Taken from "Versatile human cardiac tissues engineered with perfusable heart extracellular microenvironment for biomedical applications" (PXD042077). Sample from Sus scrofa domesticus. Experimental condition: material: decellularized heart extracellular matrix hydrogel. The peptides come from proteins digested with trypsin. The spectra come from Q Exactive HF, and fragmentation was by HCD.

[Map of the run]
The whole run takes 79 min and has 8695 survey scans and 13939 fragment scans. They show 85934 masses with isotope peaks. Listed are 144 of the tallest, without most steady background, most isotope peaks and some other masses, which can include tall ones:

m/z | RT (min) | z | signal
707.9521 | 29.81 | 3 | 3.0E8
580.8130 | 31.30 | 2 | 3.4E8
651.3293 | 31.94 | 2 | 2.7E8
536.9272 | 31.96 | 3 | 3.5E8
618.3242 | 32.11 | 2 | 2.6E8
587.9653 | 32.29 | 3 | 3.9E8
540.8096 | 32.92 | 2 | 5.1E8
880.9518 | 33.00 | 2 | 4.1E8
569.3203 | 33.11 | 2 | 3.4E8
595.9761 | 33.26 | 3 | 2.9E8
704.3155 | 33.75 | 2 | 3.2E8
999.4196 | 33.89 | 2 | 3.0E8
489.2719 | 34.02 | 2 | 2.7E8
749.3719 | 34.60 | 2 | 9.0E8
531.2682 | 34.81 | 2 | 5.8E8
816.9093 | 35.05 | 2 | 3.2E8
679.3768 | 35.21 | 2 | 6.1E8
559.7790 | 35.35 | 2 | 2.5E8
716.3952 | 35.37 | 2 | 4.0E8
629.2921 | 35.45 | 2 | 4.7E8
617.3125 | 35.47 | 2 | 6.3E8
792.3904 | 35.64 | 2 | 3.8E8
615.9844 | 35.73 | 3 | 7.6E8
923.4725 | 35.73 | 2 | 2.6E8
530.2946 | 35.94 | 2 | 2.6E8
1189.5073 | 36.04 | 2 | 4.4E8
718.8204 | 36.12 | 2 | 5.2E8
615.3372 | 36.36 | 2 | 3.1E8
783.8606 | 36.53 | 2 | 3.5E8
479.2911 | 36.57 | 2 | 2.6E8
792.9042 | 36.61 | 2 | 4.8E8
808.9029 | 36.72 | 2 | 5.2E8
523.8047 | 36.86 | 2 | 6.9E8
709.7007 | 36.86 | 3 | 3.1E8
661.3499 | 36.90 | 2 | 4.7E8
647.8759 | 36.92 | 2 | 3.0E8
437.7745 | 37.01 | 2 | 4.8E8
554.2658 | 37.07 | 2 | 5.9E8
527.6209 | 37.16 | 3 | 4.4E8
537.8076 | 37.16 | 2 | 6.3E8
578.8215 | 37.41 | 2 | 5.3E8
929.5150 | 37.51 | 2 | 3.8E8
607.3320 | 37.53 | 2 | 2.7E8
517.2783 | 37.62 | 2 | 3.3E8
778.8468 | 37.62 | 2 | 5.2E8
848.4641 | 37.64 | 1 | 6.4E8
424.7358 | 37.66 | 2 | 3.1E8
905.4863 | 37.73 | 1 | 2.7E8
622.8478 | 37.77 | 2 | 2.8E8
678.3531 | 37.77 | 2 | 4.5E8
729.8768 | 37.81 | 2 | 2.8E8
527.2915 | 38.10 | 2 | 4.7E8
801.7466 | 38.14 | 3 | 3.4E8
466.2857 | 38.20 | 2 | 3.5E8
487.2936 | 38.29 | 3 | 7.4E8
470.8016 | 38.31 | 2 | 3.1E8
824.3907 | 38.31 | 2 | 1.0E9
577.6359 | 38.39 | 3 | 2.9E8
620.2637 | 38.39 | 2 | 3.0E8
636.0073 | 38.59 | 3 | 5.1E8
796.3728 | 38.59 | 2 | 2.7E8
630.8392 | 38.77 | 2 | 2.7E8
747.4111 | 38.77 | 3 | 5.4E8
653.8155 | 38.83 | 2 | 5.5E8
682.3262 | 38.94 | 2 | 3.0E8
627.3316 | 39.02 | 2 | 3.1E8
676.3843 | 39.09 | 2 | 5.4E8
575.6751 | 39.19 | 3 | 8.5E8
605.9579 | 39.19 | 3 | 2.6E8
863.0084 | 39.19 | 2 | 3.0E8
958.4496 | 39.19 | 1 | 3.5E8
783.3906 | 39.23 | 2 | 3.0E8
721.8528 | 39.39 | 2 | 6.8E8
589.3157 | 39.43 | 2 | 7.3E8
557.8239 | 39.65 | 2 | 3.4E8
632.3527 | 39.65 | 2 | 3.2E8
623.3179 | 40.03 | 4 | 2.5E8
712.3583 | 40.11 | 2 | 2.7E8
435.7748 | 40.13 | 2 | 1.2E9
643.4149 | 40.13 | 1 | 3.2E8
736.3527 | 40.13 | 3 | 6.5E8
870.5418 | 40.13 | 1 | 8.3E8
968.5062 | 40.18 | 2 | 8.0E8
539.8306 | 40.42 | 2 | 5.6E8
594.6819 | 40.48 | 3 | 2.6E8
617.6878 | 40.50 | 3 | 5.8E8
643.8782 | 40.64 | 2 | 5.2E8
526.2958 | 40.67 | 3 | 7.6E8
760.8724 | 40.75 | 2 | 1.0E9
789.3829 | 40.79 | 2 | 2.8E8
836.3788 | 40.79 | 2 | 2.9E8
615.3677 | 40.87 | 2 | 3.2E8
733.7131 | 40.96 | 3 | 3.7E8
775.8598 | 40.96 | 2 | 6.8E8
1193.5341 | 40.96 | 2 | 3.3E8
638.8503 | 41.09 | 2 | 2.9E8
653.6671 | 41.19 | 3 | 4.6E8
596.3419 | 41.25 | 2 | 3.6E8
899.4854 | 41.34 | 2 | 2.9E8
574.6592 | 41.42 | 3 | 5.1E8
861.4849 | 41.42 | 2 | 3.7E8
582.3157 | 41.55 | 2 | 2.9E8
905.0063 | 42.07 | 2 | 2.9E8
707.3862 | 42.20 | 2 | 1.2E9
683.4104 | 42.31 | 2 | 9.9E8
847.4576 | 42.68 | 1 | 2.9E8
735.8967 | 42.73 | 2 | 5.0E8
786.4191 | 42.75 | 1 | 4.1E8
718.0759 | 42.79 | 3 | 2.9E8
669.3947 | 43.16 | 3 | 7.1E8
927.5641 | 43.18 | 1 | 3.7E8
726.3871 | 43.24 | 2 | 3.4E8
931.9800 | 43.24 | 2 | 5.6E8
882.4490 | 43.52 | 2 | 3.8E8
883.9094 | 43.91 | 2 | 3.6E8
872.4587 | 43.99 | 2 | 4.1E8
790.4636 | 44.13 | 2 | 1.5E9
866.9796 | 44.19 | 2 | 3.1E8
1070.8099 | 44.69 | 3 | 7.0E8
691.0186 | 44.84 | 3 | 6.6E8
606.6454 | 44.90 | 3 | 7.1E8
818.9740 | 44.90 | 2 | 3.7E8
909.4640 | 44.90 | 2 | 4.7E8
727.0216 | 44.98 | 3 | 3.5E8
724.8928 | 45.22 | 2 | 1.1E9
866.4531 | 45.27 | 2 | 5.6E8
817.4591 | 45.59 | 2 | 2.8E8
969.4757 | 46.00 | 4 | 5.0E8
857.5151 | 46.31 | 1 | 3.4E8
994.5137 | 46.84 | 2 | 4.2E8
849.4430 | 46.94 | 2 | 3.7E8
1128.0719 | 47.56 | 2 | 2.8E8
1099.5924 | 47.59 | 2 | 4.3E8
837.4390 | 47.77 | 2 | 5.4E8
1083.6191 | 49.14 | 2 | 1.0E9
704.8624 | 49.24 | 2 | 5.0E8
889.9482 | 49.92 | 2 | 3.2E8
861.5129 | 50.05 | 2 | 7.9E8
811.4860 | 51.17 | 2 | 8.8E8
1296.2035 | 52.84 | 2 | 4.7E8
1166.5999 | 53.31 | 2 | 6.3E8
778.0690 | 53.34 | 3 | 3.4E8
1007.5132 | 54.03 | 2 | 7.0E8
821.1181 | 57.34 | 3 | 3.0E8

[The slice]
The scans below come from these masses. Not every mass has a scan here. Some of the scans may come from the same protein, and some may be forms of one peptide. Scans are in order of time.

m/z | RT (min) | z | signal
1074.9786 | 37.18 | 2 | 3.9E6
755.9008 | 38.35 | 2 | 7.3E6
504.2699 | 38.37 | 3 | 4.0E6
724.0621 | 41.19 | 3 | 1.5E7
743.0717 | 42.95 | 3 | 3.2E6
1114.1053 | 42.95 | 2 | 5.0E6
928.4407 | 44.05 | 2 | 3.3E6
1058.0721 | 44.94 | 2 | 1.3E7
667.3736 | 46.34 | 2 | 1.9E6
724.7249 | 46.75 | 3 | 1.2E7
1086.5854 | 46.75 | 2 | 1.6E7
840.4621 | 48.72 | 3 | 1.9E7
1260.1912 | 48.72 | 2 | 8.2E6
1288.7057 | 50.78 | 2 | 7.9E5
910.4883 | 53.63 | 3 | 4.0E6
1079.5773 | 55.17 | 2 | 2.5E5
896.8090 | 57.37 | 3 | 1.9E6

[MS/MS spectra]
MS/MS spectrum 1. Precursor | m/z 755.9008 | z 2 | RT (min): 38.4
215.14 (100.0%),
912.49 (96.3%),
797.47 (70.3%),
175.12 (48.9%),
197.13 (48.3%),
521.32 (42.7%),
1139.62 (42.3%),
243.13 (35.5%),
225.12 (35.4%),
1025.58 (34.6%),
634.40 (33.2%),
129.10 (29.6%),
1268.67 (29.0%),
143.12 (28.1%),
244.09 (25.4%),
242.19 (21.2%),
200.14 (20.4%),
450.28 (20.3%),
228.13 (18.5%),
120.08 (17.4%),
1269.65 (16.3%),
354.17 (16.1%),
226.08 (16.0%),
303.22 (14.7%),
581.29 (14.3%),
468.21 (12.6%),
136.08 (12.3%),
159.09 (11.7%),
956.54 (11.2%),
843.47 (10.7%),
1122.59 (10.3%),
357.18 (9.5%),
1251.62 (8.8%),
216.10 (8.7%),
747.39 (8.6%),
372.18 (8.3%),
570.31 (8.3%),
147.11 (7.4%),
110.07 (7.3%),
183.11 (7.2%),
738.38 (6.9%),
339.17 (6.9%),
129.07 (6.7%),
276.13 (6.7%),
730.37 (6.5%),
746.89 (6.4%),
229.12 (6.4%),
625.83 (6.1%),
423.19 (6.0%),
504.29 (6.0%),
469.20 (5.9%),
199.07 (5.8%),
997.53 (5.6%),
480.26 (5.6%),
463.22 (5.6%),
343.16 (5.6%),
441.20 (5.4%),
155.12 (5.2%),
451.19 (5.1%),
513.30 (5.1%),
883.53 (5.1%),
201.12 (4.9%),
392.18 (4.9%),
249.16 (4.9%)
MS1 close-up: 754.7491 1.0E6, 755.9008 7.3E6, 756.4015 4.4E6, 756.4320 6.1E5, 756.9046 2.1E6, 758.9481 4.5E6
Rank 1: ELENLDYLAFKR
Match probability: 0.99
Source protein: Catenin alpha-3 isoform X2 (A0A480P2K9)
Peak assignments: 120.08 is immonium F, 136.08 is immonium Y, 175.12 is y1, 200.14 is internal-NL-28, 201.12 is internal-LD-28, 215.14 is a2, 216.10 is internal-EN-28, 225.12 is b2-18, 226.08 is internal-EN-18, 228.13 is internal-NL, 229.12 is internal-LD, 243.13 is b2, 244.09 is internal-EN, 303.22 is y2, 339.17 is internal-LEN-18, 343.16 is internal-NLD, 354.17 is b3-18, 357.18 is internal-LEN, 372.18 is b3, 392.18 is internal-LDY, 450.28 is y3, 463.22 is internal-DYLA, 468.21 is b4-18, 469.20 is b4-17, 504.29 is y4-17, 513.30 is y8^2, 521.32 is y4, 570.31 is y9^2, 581.29 is b5-18, 625.83 is y10-18^2, 634.40 is y5, 746.89 is parent-18^2, 747.39 is parent-17^2, 797.47 is y6, 912.49 is y7, 1025.58 is y8, 1122.59 is y9-17, 1139.62 is y9, 1268.67 is y10

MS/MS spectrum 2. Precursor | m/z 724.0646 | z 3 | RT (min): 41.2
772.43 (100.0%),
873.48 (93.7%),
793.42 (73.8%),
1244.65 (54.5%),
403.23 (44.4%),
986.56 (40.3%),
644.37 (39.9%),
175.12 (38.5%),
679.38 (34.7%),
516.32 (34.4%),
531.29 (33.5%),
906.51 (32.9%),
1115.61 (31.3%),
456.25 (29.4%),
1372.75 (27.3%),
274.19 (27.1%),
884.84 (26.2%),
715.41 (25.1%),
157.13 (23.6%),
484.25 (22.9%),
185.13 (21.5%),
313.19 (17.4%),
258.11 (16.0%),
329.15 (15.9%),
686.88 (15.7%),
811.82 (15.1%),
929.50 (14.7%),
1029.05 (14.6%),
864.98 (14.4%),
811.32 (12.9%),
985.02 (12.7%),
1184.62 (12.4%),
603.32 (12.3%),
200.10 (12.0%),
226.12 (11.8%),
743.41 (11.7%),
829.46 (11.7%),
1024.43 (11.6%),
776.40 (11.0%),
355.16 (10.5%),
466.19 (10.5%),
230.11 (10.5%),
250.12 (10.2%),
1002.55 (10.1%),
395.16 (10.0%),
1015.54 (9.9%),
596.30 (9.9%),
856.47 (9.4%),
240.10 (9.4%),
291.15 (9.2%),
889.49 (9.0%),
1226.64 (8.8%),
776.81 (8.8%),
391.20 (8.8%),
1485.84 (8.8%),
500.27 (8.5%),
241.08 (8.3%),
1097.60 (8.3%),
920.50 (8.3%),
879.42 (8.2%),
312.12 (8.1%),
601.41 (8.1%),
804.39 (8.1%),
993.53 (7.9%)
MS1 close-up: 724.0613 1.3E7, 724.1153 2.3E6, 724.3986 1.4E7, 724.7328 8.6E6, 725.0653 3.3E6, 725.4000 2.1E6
Rank 1: IAQEATALKEELTGALQEVR
Match probability: 0.99
Source protein: Catenin alpha-3 isoform X2 (A0A480P2K9)
Peak assignments: 157.13 is a2, 175.12 is y1, 185.13 is b2, 200.10 is internal-AQ, 230.11 is internal-TGA, 240.10 is internal-QE-18, 258.11 is internal-QE, 274.19 is y2, 313.19 is b3, 329.15 is internal-AQE, 403.23 is y3, 500.27 is internal-LKEE, 531.29 is y4, 596.30 is b6-18, 644.37 is y5, 686.88 is y12^2, 715.41 is y6, 772.43 is y7, 829.46 is y15^2, 856.47 is y16-17^2, 864.98 is y16^2, 873.48 is y8, 920.50 is y17-18^2, 929.50 is y17^2, 985.02 is y18-17^2, 986.56 is y9, 993.53 is y18^2, 1029.05 is y19^2, 1097.60 is y10-18, 1115.61 is y10, 1184.62 is b11, 1226.64 is y11-18, 1244.65 is y11, 1372.75 is y12, 1485.84 is y13

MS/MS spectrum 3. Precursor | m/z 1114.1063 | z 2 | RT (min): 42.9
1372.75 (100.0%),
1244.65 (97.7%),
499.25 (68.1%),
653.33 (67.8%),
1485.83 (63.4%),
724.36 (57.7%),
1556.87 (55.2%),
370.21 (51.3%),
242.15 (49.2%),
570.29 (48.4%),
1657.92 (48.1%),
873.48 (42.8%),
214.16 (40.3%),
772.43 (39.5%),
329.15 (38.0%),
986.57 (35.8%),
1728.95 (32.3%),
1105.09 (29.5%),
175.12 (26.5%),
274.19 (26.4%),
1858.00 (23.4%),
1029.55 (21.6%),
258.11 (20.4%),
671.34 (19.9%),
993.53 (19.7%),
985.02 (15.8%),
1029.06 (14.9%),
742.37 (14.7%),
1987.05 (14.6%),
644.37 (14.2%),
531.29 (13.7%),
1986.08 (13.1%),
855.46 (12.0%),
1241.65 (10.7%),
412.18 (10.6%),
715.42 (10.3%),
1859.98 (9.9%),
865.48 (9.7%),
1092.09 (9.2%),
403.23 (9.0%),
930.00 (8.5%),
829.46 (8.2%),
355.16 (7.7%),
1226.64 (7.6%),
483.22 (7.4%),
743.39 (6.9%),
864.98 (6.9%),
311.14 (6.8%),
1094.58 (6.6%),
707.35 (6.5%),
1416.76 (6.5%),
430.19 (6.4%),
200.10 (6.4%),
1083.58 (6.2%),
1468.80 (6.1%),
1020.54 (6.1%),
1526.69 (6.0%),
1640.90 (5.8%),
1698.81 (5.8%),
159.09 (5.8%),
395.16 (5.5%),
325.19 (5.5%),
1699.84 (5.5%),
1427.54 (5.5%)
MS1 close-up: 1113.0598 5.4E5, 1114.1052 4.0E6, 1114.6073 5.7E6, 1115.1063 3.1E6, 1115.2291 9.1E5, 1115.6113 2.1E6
Against scan 2, this peptide measures about 57.03 Da heavier. Shared peaks include scan 2's y9, y11, y12, y13, y15^2, y16^2, y18^2 and y19^2. Moved by the same mass: scan 2's b2 to 242.15, b3 to 370.21, b11 to 1241.65.
Rank 1: (cam)-IAQEATALKEELTGALQEVR
Match probability: 0.90
Source protein: Catenin alpha-3 isoform X2 (A0A480P2K9)
Peak assignments: 175.12 is y1, 200.10 is internal-AQ, 214.16 is a2, 242.15 is b2, 258.11 is internal-QE, 274.19 is y2, 311.14 is internal-AQE-18, 329.15 is internal-AQE, 370.21 is b3, 403.23 is y3, 430.19 is internal-QEAT, 499.25 is b4, 531.29 is y4, 570.29 is b5, 644.37 is y5, 653.33 is b6-18, 671.34 is b6, 724.36 is b7-18, 742.37 is b7, 772.43 is y7, 829.46 is y15^2, 855.46 is b8, 864.98 is y16^2, 865.48 is y16^2+i, 873.48 is y8, 985.02 is y18-17^2, 986.57 is y9, 993.53 is y18^2, 1020.54 is y19-17^2, 1029.06 is y19^2, 1094.58 is b10-18, 1105.09 is parent-18^2, 1226.64 is y11-18, 1241.65 is b11, 1244.65 is y11, 1372.75 is y12, 1468.80 is y13-17, 1485.83 is y13, 1556.87 is y14, 1640.90 is y15-17, 1657.92 is y15, 1728.95 is y16, 1858.00 is y17

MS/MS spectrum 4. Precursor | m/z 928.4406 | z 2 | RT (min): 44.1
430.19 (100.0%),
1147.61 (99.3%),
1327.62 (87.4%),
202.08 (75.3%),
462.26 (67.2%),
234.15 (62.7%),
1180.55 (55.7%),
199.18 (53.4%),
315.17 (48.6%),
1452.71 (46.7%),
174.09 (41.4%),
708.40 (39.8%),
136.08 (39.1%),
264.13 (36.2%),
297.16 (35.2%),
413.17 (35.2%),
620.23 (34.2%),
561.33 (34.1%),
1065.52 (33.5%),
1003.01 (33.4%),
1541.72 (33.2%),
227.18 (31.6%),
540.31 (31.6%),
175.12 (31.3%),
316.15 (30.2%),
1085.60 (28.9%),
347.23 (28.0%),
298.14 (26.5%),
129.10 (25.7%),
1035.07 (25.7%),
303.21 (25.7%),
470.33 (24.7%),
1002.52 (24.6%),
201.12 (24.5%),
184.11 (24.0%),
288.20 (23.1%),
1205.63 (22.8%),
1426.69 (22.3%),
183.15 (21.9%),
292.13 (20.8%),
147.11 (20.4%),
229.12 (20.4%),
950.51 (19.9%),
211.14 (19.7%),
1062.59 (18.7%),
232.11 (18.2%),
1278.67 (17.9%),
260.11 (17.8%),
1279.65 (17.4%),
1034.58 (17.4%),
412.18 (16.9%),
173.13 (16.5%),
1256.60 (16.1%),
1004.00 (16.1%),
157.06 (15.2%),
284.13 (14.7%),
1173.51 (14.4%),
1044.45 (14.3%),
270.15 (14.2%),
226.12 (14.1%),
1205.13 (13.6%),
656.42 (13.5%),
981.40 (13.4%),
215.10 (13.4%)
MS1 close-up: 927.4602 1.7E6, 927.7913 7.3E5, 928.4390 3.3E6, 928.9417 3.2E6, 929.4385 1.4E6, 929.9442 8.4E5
Rank 1: NSLDVFDDNQFVDISK
Match probability: 0.99
Source protein: Catenin alpha-3 isoform X2 (A0A480P2K9)
Peak assignments: 129.10 is y1-18, 147.11 is y1, 173.13 is internal-SL-28, 174.09 is a2, 201.12 is internal-SL, 202.08 is b2, 215.10 is internal-DV, 229.12 is internal-LD, 234.15 is y2, 297.16 is b3-18, 298.14 is b3-17, 315.17 is b3, 316.15 is internal-SLD, 347.23 is y3, 412.18 is b4-18, 413.17 is b4-17, 430.19 is b4, 462.26 is y4, 561.33 is y5, 708.40 is y6, 950.51 is y8, 1065.52 is y9, 1180.55 is y10, 1327.62 is y11, 1426.69 is y12, 1541.72 is y13

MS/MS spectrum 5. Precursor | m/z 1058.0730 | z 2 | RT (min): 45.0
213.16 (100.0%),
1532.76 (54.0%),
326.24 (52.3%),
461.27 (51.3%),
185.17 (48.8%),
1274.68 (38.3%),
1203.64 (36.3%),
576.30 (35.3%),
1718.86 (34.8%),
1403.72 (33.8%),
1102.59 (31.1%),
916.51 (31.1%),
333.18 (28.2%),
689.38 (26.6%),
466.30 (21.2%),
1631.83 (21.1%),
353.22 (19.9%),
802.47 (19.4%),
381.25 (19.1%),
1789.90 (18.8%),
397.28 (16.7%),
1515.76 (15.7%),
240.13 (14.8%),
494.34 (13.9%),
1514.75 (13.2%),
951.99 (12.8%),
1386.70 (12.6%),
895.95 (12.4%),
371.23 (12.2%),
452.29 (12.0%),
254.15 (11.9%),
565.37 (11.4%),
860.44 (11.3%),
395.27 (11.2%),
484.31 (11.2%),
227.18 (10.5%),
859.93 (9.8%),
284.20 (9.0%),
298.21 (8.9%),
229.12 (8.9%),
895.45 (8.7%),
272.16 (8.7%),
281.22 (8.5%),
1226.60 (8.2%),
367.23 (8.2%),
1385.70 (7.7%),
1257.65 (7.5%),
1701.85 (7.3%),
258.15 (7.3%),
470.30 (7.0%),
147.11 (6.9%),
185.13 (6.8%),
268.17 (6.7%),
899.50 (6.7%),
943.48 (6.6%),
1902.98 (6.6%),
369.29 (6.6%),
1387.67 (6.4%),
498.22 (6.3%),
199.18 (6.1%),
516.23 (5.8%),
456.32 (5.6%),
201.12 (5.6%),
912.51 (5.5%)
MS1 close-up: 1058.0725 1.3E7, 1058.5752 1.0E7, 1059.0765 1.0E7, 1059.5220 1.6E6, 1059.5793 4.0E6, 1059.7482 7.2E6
Rank 1: VLLASVEEATWNLLDKGEK
Match probability: 0.99
Source protein: Catenin alpha-3 isoform X2 (A0A480P2K9)
Peak assignments: 147.11 is y1, 185.13 is internal-LA, 185.17 is a2, 199.18 is internal-LL-28, 201.12 is internal-VE-28, 213.16 is b2, 227.18 is internal-LL, 229.12 is internal-VE, 254.15 is internal-LAS-18, 258.15 is y2-18, 272.16 is internal-LAS, 298.21 is internal-LLA, 326.24 is b3, 333.18 is y3, 369.29 is a4, 371.23 is internal-LASV, 397.28 is b4, 456.32 is a5, 461.27 is y4, 466.30 is b5-18, 470.30 is internal-LLDK, 484.31 is b5, 565.37 is b6-18, 576.30 is y5, 689.38 is y6, 802.47 is y7, 859.93 is y15^2, 860.44 is y15^2+i, 895.45 is y16^2, 895.95 is y16^2+i, 916.51 is y8, 943.48 is y17-17^2, 951.99 is y17^2, 1102.59 is y9, 1203.64 is y10, 1257.65 is y11-17, 1274.68 is y11, 1385.70 is y12-18, 1386.70 is y12-17, 1403.72 is y12, 1514.75 is y13-18, 1515.76 is y13-18+i, 1532.76 is y13, 1631.83 is y14, 1718.86 is y15, 1789.90 is y16, 1902.98 is y17

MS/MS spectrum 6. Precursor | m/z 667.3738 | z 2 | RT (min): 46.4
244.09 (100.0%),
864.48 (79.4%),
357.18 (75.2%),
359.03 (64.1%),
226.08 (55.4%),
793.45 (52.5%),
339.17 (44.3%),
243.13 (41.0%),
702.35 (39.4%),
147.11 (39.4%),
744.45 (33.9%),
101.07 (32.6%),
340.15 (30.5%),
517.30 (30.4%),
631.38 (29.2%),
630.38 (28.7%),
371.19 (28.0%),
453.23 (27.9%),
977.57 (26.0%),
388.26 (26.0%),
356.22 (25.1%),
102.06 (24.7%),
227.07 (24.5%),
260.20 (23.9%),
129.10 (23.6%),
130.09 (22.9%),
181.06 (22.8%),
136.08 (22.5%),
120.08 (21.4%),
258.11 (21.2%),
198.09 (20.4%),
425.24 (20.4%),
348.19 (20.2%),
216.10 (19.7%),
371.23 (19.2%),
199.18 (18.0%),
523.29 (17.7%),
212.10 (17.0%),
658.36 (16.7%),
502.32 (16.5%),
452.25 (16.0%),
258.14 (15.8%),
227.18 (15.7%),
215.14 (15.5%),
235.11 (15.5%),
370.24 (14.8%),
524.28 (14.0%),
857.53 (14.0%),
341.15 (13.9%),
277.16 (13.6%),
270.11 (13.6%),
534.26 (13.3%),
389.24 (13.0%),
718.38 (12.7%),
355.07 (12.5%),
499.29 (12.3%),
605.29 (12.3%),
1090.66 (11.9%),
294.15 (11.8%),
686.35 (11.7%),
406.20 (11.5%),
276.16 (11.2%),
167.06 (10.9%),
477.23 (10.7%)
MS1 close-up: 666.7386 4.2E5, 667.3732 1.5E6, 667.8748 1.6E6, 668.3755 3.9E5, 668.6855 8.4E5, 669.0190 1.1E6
Rank 1: QDLLAYLEQIK
Match probability: 0.99
Source protein: Catenin alpha-3 isoform X2 (A0A480P2K9)
Peak assignments: 101.07 is a1, 102.06 is immonium E, 129.10 is y1-18, 130.09 is y1-17, 136.08 is immonium Y, 147.11 is y1, 199.18 is internal-LL-28, 215.14 is internal-LE-28, 216.10 is a2, 226.08 is b2-18, 227.07 is b2-17, 227.18 is internal-LL, 235.11 is internal-AY, 243.13 is internal-LE, 244.09 is b2, 258.11 is internal-EQ, 260.20 is y2, 277.16 is internal-YL, 339.17 is b3-18, 340.15 is b3-17, 348.19 is internal-LAY, 357.18 is b3, 370.24 is y3-18, 371.19 is internal-LEQ, 371.23 is y3-17, 388.26 is y3, 406.20 is internal-YLE, 452.25 is b4-18, 453.23 is b4-17, 477.23 is internal-AYLE, 499.29 is y4-18, 517.30 is y4, 523.29 is b5-18, 524.28 is b5-17, 534.26 is internal-YLEQ, 630.38 is y5, 658.36 is parent-18^2, 686.35 is b6-18, 793.45 is y6, 864.48 is y7, 977.57 is y8, 1090.66 is y9

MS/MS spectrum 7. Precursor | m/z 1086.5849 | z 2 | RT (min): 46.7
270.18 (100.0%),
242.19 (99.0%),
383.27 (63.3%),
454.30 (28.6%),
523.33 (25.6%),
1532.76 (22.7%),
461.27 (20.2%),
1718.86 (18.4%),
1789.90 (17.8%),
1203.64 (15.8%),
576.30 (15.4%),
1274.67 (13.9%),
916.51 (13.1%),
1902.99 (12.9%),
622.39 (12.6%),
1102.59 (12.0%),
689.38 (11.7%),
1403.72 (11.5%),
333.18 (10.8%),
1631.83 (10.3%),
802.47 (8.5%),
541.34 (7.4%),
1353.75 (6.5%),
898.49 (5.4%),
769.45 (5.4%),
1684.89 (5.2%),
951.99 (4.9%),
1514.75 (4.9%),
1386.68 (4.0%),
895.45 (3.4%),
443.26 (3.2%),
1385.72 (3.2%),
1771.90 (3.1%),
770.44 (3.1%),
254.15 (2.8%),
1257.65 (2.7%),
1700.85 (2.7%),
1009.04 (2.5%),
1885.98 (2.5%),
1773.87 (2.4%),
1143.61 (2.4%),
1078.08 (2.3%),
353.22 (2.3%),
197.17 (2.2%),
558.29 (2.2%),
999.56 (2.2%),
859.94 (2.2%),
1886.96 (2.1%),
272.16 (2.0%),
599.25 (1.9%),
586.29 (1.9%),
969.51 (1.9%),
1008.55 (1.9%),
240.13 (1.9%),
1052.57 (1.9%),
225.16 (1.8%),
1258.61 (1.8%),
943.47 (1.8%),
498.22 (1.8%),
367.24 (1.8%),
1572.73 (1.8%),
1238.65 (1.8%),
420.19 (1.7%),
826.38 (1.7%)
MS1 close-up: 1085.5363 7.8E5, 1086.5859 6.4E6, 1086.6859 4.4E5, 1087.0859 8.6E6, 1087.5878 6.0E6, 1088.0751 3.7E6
Relative to scan 5, this peptide measures about 57.02 Da heavier. Recurring here: scan 5's y13, y14, y15, y15^2, y16, y16^2, y17 and y17^2. Moved by the same mass: that scan's b2 to 270.18, b3 to 383.27, b4 to 454.30, b5 to 541.34.
Rank 1: (cam)-VLLASVEEATWNLLDKGEK
Match probability: 0.85
Source protein: Catenin alpha-3 isoform X2 (A0A480P2K9)
Peak assignments: 242.19 is a2, 254.15 is internal-LAS-18, 270.18 is b2, 272.16 is internal-LAS, 333.18 is y3, 383.27 is b3, 443.26 is y4-18, 454.30 is b4, 461.27 is y4, 523.33 is b5-18, 541.34 is b5, 558.29 is y5-18, 576.30 is y5, 622.39 is b6-18, 689.38 is y6, 769.45 is b7, 802.47 is y7, 859.94 is y15^2, 895.45 is y16^2, 898.49 is b8, 916.51 is y8, 951.99 is y17^2, 1008.55 is y18^2, 1009.04 is y18^2+i, 1052.57 is b10-18, 1078.08 is parent-17^2, 1102.59 is y9, 1203.64 is y10, 1238.65 is b11-18, 1257.65 is y11-17, 1274.67 is y11, 1385.72 is y12-18, 1386.68 is y12-17, 1403.72 is y12, 1514.75 is y13-18, 1532.76 is y13, 1631.83 is y14, 1700.85 is y15-18, 1718.86 is y15, 1771.90 is y16-18, 1789.90 is y16, 1902.99 is y17

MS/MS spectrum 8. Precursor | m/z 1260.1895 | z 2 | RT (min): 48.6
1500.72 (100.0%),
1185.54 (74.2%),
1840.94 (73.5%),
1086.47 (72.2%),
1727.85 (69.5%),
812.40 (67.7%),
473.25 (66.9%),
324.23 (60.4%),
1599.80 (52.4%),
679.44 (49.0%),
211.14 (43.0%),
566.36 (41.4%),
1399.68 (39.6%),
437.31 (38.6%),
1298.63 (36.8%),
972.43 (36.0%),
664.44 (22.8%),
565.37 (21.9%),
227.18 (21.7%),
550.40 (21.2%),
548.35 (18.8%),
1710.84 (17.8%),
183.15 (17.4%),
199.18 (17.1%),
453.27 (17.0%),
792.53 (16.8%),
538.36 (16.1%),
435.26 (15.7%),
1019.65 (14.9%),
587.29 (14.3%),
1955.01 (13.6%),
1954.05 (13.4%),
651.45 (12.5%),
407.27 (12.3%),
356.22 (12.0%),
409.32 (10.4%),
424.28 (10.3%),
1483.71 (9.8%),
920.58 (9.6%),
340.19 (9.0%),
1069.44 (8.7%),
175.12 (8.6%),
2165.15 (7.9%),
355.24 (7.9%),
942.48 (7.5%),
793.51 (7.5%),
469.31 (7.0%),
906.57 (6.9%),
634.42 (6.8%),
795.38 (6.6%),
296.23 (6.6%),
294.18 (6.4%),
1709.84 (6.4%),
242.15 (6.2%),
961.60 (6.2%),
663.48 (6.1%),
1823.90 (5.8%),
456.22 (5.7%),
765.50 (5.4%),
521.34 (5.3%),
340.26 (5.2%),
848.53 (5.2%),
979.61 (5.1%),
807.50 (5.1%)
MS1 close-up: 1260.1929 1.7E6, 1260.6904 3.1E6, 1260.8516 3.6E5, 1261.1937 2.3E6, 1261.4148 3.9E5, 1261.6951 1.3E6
Rank 1: LLEPLIIQVTTLVNC(cam)PQNPSNR
Match probability: 0.99
Source protein: Catenin alpha-3 isoform X2 (A0A480P2K9)
Peak assignments: 175.12 is y1, 183.15 is internal-PL-28, 199.18 is a2, 211.14 is internal-PL, 227.18 is b2, 242.15 is internal-IQ, 324.23 is internal-PLI, 340.26 is internal-LII, 355.24 is internal-IIQ, 356.22 is b3, 435.26 is b4-18, 437.31 is internal-PLII, 453.27 is b4, 456.22 is y4-17, 473.25 is y4, 538.36 is a5, 548.35 is b5-18, 565.37 is internal-PLIIQ, 566.36 is b5, 587.29 is y5, 664.44 is internal-PLIIQV, 679.44 is b6, 792.53 is b7, 795.38 is y7-17, 812.40 is y7, 920.58 is b8, 972.43 is y8, 1019.65 is b9, 1086.47 is y9, 1185.54 is y10, 1298.63 is y11, 1399.68 is y12, 1483.71 is y13-17, 1500.72 is y13, 1599.80 is y14, 1709.84 is y15-18, 1727.85 is y15, 1823.90 is y16-17, 1840.94 is y16

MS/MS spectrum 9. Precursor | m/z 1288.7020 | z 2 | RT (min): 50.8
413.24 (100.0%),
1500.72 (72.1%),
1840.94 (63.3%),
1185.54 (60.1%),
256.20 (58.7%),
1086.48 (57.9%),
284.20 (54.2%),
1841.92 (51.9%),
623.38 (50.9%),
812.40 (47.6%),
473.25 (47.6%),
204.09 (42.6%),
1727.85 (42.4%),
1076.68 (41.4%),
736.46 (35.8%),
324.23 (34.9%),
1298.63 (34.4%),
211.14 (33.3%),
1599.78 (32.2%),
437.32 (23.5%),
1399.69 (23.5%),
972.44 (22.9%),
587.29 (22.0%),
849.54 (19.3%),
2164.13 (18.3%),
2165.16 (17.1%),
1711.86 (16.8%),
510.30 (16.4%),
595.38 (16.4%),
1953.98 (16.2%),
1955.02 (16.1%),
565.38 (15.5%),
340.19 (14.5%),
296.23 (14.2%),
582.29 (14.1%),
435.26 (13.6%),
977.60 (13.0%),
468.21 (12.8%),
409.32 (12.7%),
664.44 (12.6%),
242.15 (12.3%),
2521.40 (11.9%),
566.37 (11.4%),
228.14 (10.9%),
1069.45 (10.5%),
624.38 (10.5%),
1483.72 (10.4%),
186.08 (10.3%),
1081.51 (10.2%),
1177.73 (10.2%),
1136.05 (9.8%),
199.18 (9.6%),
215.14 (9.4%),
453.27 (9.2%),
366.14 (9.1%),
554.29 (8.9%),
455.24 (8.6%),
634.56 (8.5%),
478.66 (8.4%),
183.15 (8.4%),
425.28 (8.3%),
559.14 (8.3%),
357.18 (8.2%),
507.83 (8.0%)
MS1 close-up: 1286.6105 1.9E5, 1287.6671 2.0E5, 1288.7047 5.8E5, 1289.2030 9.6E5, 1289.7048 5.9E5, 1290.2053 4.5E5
Relative to scan 8, this peptide measures about 57.03 Da heavier. Recurring here: that scan's y9, y10, y11, y12, y13, y14, y15 and y16. Shifted by that mass: scan 8's b2 to 284.20, b3 to 413.24, b4 to 510.30, b5 to 623.38, b6 to 736.46.
Rank 1: (cam)-LLEPLIIQVTTLVNC(cam)PQNPSNR
Match probability: 0.75
Source protein: Catenin alpha-3 isoform X2 (A0A480P2K9), if the peptide is right
Peak assignments: 183.15 is internal-PL-28, 211.14 is internal-PL, 215.14 is internal-TL, 228.14 is internal-QV, 242.15 is internal-IQ, 256.20 is a2, 284.20 is b2, 324.23 is internal-PLI, 340.19 is internal-LEP, 413.24 is b3, 437.32 is internal-PLII, 453.27 is internal-LEPL, 455.24 is y4-18, 473.25 is y4, 510.30 is b4, 565.38 is internal-PLIIQ, 587.29 is y5, 595.38 is a5, 623.38 is b5, 664.44 is internal-PLIIQV, 736.46 is b6, 812.40 is y7, 849.54 is b7, 972.44 is y8, 977.60 is b8, 1069.45 is y9-17, 1076.68 is b9, 1086.48 is y9, 1177.73 is b10, 1185.54 is y10, 1298.63 is y11, 1399.69 is y12, 1483.72 is y13-17, 1500.72 is y13, 1599.78 is y14, 1727.85 is y15, 1840.94 is y16, 2164.13 is y19

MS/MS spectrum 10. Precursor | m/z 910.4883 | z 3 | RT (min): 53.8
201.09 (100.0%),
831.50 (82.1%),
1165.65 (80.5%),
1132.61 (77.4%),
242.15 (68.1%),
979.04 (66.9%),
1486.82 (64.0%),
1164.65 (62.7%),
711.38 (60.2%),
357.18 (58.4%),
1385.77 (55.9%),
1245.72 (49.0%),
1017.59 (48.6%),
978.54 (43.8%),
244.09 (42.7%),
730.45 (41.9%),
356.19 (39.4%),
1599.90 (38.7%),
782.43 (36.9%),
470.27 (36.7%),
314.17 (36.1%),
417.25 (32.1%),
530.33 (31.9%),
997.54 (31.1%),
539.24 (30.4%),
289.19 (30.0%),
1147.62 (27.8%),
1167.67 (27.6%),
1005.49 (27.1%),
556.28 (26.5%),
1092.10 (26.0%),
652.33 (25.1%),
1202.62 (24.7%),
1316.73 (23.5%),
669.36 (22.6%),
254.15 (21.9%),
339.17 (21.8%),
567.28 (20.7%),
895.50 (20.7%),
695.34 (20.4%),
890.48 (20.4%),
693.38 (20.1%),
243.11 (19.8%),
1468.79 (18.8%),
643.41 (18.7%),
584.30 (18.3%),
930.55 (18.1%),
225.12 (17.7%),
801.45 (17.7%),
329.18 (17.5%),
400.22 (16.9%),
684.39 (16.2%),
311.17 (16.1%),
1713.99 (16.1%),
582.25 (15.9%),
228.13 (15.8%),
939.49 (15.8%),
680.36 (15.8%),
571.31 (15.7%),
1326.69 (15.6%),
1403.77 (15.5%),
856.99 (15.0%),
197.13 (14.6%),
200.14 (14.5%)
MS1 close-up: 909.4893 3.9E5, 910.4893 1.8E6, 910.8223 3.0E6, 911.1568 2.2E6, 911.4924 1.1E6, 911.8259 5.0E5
Rank 1: unidentified

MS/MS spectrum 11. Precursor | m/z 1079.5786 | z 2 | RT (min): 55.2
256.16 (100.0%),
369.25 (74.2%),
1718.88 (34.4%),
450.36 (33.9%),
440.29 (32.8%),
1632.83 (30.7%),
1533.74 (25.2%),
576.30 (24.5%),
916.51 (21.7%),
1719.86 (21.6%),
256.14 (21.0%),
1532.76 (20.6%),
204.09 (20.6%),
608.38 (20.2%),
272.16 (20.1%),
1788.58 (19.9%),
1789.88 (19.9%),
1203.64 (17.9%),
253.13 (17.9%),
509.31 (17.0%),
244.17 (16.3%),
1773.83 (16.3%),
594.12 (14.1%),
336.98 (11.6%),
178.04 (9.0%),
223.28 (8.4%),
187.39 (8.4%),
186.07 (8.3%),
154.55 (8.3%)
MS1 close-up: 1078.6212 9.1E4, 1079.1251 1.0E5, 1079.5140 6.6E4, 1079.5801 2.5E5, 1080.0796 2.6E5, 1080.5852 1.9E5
Rank 1: (carb)-VLLASVEEATWNLLDKGEK
Match probability: 0.40
Source protein: Catenin alpha-3 isoform X2 (A0A480P2K9), if the peptide is right
Peak assignments: 256.16 is b2, 272.16 is internal-LAS, 369.25 is b3, 440.29 is b4, 509.31 is b5-18, 576.30 is y5, 608.38 is b6-18, 916.51 is y8, 1203.64 is y10, 1532.76 is y13, 1718.88 is y15, 1789.88 is y16

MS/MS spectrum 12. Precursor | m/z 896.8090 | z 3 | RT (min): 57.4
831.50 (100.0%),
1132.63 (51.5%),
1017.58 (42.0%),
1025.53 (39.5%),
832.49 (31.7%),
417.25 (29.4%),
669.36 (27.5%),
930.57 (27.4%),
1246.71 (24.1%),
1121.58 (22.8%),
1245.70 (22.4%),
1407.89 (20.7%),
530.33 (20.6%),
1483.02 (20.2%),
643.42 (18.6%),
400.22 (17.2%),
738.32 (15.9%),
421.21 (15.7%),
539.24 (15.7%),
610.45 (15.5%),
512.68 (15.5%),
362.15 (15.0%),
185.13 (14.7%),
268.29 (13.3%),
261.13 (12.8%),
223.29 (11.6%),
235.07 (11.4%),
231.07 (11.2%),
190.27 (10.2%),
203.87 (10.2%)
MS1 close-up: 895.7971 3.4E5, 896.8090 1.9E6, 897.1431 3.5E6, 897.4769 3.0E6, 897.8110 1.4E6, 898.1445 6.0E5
Rank 1: AEIQNLGGELIM(ox)SALDSVTSLIQAAK
Match probability: 0.90
Source protein: Catenin alpha-3 isoform X2 (A0A480P2K9)
Peak assignments: 185.13 is internal-AL, 235.07 is internal-M(ox)S, 261.13 is internal-IM(ox), 400.22 is y4-17, 417.25 is y4, 530.33 is y5, 539.24 is b5-17, 643.42 is y6, 669.36 is b6, 831.50 is y8, 930.57 is y9, 1017.58 is y10, 1025.53 is b10, 1121.58 is b11-17, 1132.63 is y11, 1245.70 is y12, 1246.71 is y12+i

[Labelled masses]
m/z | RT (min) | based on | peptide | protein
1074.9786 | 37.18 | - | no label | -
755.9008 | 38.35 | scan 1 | ELENLDYLAFKR | Catenin alpha-3 isoform X2 (A0A480P2K9)
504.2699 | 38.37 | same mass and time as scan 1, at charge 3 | ELENLDYLAFKR | Catenin alpha-3 isoform X2 (A0A480P2K9)
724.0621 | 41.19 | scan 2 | IAQEATALKEELTGALQEVR | Catenin alpha-3 isoform X2 (A0A480P2K9)
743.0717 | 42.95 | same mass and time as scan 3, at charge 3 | (cam)-IAQEATALKEELTGALQEVR | Catenin alpha-3 isoform X2 (A0A480P2K9)
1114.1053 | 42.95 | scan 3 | (cam)-IAQEATALKEELTGALQEVR | Catenin alpha-3 isoform X2 (A0A480P2K9)
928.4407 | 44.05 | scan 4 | NSLDVFDDNQFVDISK | Catenin alpha-3 isoform X2 (A0A480P2K9)
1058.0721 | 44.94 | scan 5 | VLLASVEEATWNLLDKGEK | Catenin alpha-3 isoform X2 (A0A480P2K9)
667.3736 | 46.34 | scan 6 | QDLLAYLEQIK | Catenin alpha-3 isoform X2 (A0A480P2K9)
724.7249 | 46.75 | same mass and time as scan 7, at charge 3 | (cam)-VLLASVEEATWNLLDKGEK | Catenin alpha-3 isoform X2 (A0A480P2K9)
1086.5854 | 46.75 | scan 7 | (cam)-VLLASVEEATWNLLDKGEK | Catenin alpha-3 isoform X2 (A0A480P2K9)
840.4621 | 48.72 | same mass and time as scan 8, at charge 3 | LLEPLIIQVTTLVNC(cam)PQNPSNR | Catenin alpha-3 isoform X2 (A0A480P2K9)
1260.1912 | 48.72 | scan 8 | LLEPLIIQVTTLVNC(cam)PQNPSNR | Catenin alpha-3 isoform X2 (A0A480P2K9)
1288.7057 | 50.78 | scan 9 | (cam)-LLEPLIIQVTTLVNC(cam)PQNPSNR (uncertain) | Catenin alpha-3 isoform X2 (A0A480P2K9), if the peptide is right
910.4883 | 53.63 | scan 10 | no label | -
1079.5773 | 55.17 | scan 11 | (carb)-VLLASVEEATWNLLDKGEK (only a guess) | Catenin alpha-3 isoform X2 (A0A480P2K9), if the peptide is right
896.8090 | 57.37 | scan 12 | AEIQNLGGELIM(ox)SALDSVTSLIQAAK | Catenin alpha-3 isoform X2 (A0A480P2K9)

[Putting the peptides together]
- Scans 1, 2, 3, 4, 5, 6, 7, 8 and 12: 7 peptides of Catenin alpha-3 isoform X2 (A0A480P2K9). These scans cover residues 37-58, 68-106, 191-202, 607-622, 774-784 and 798-823 of its 906 residues. Scans 9 and 11 may belong here too.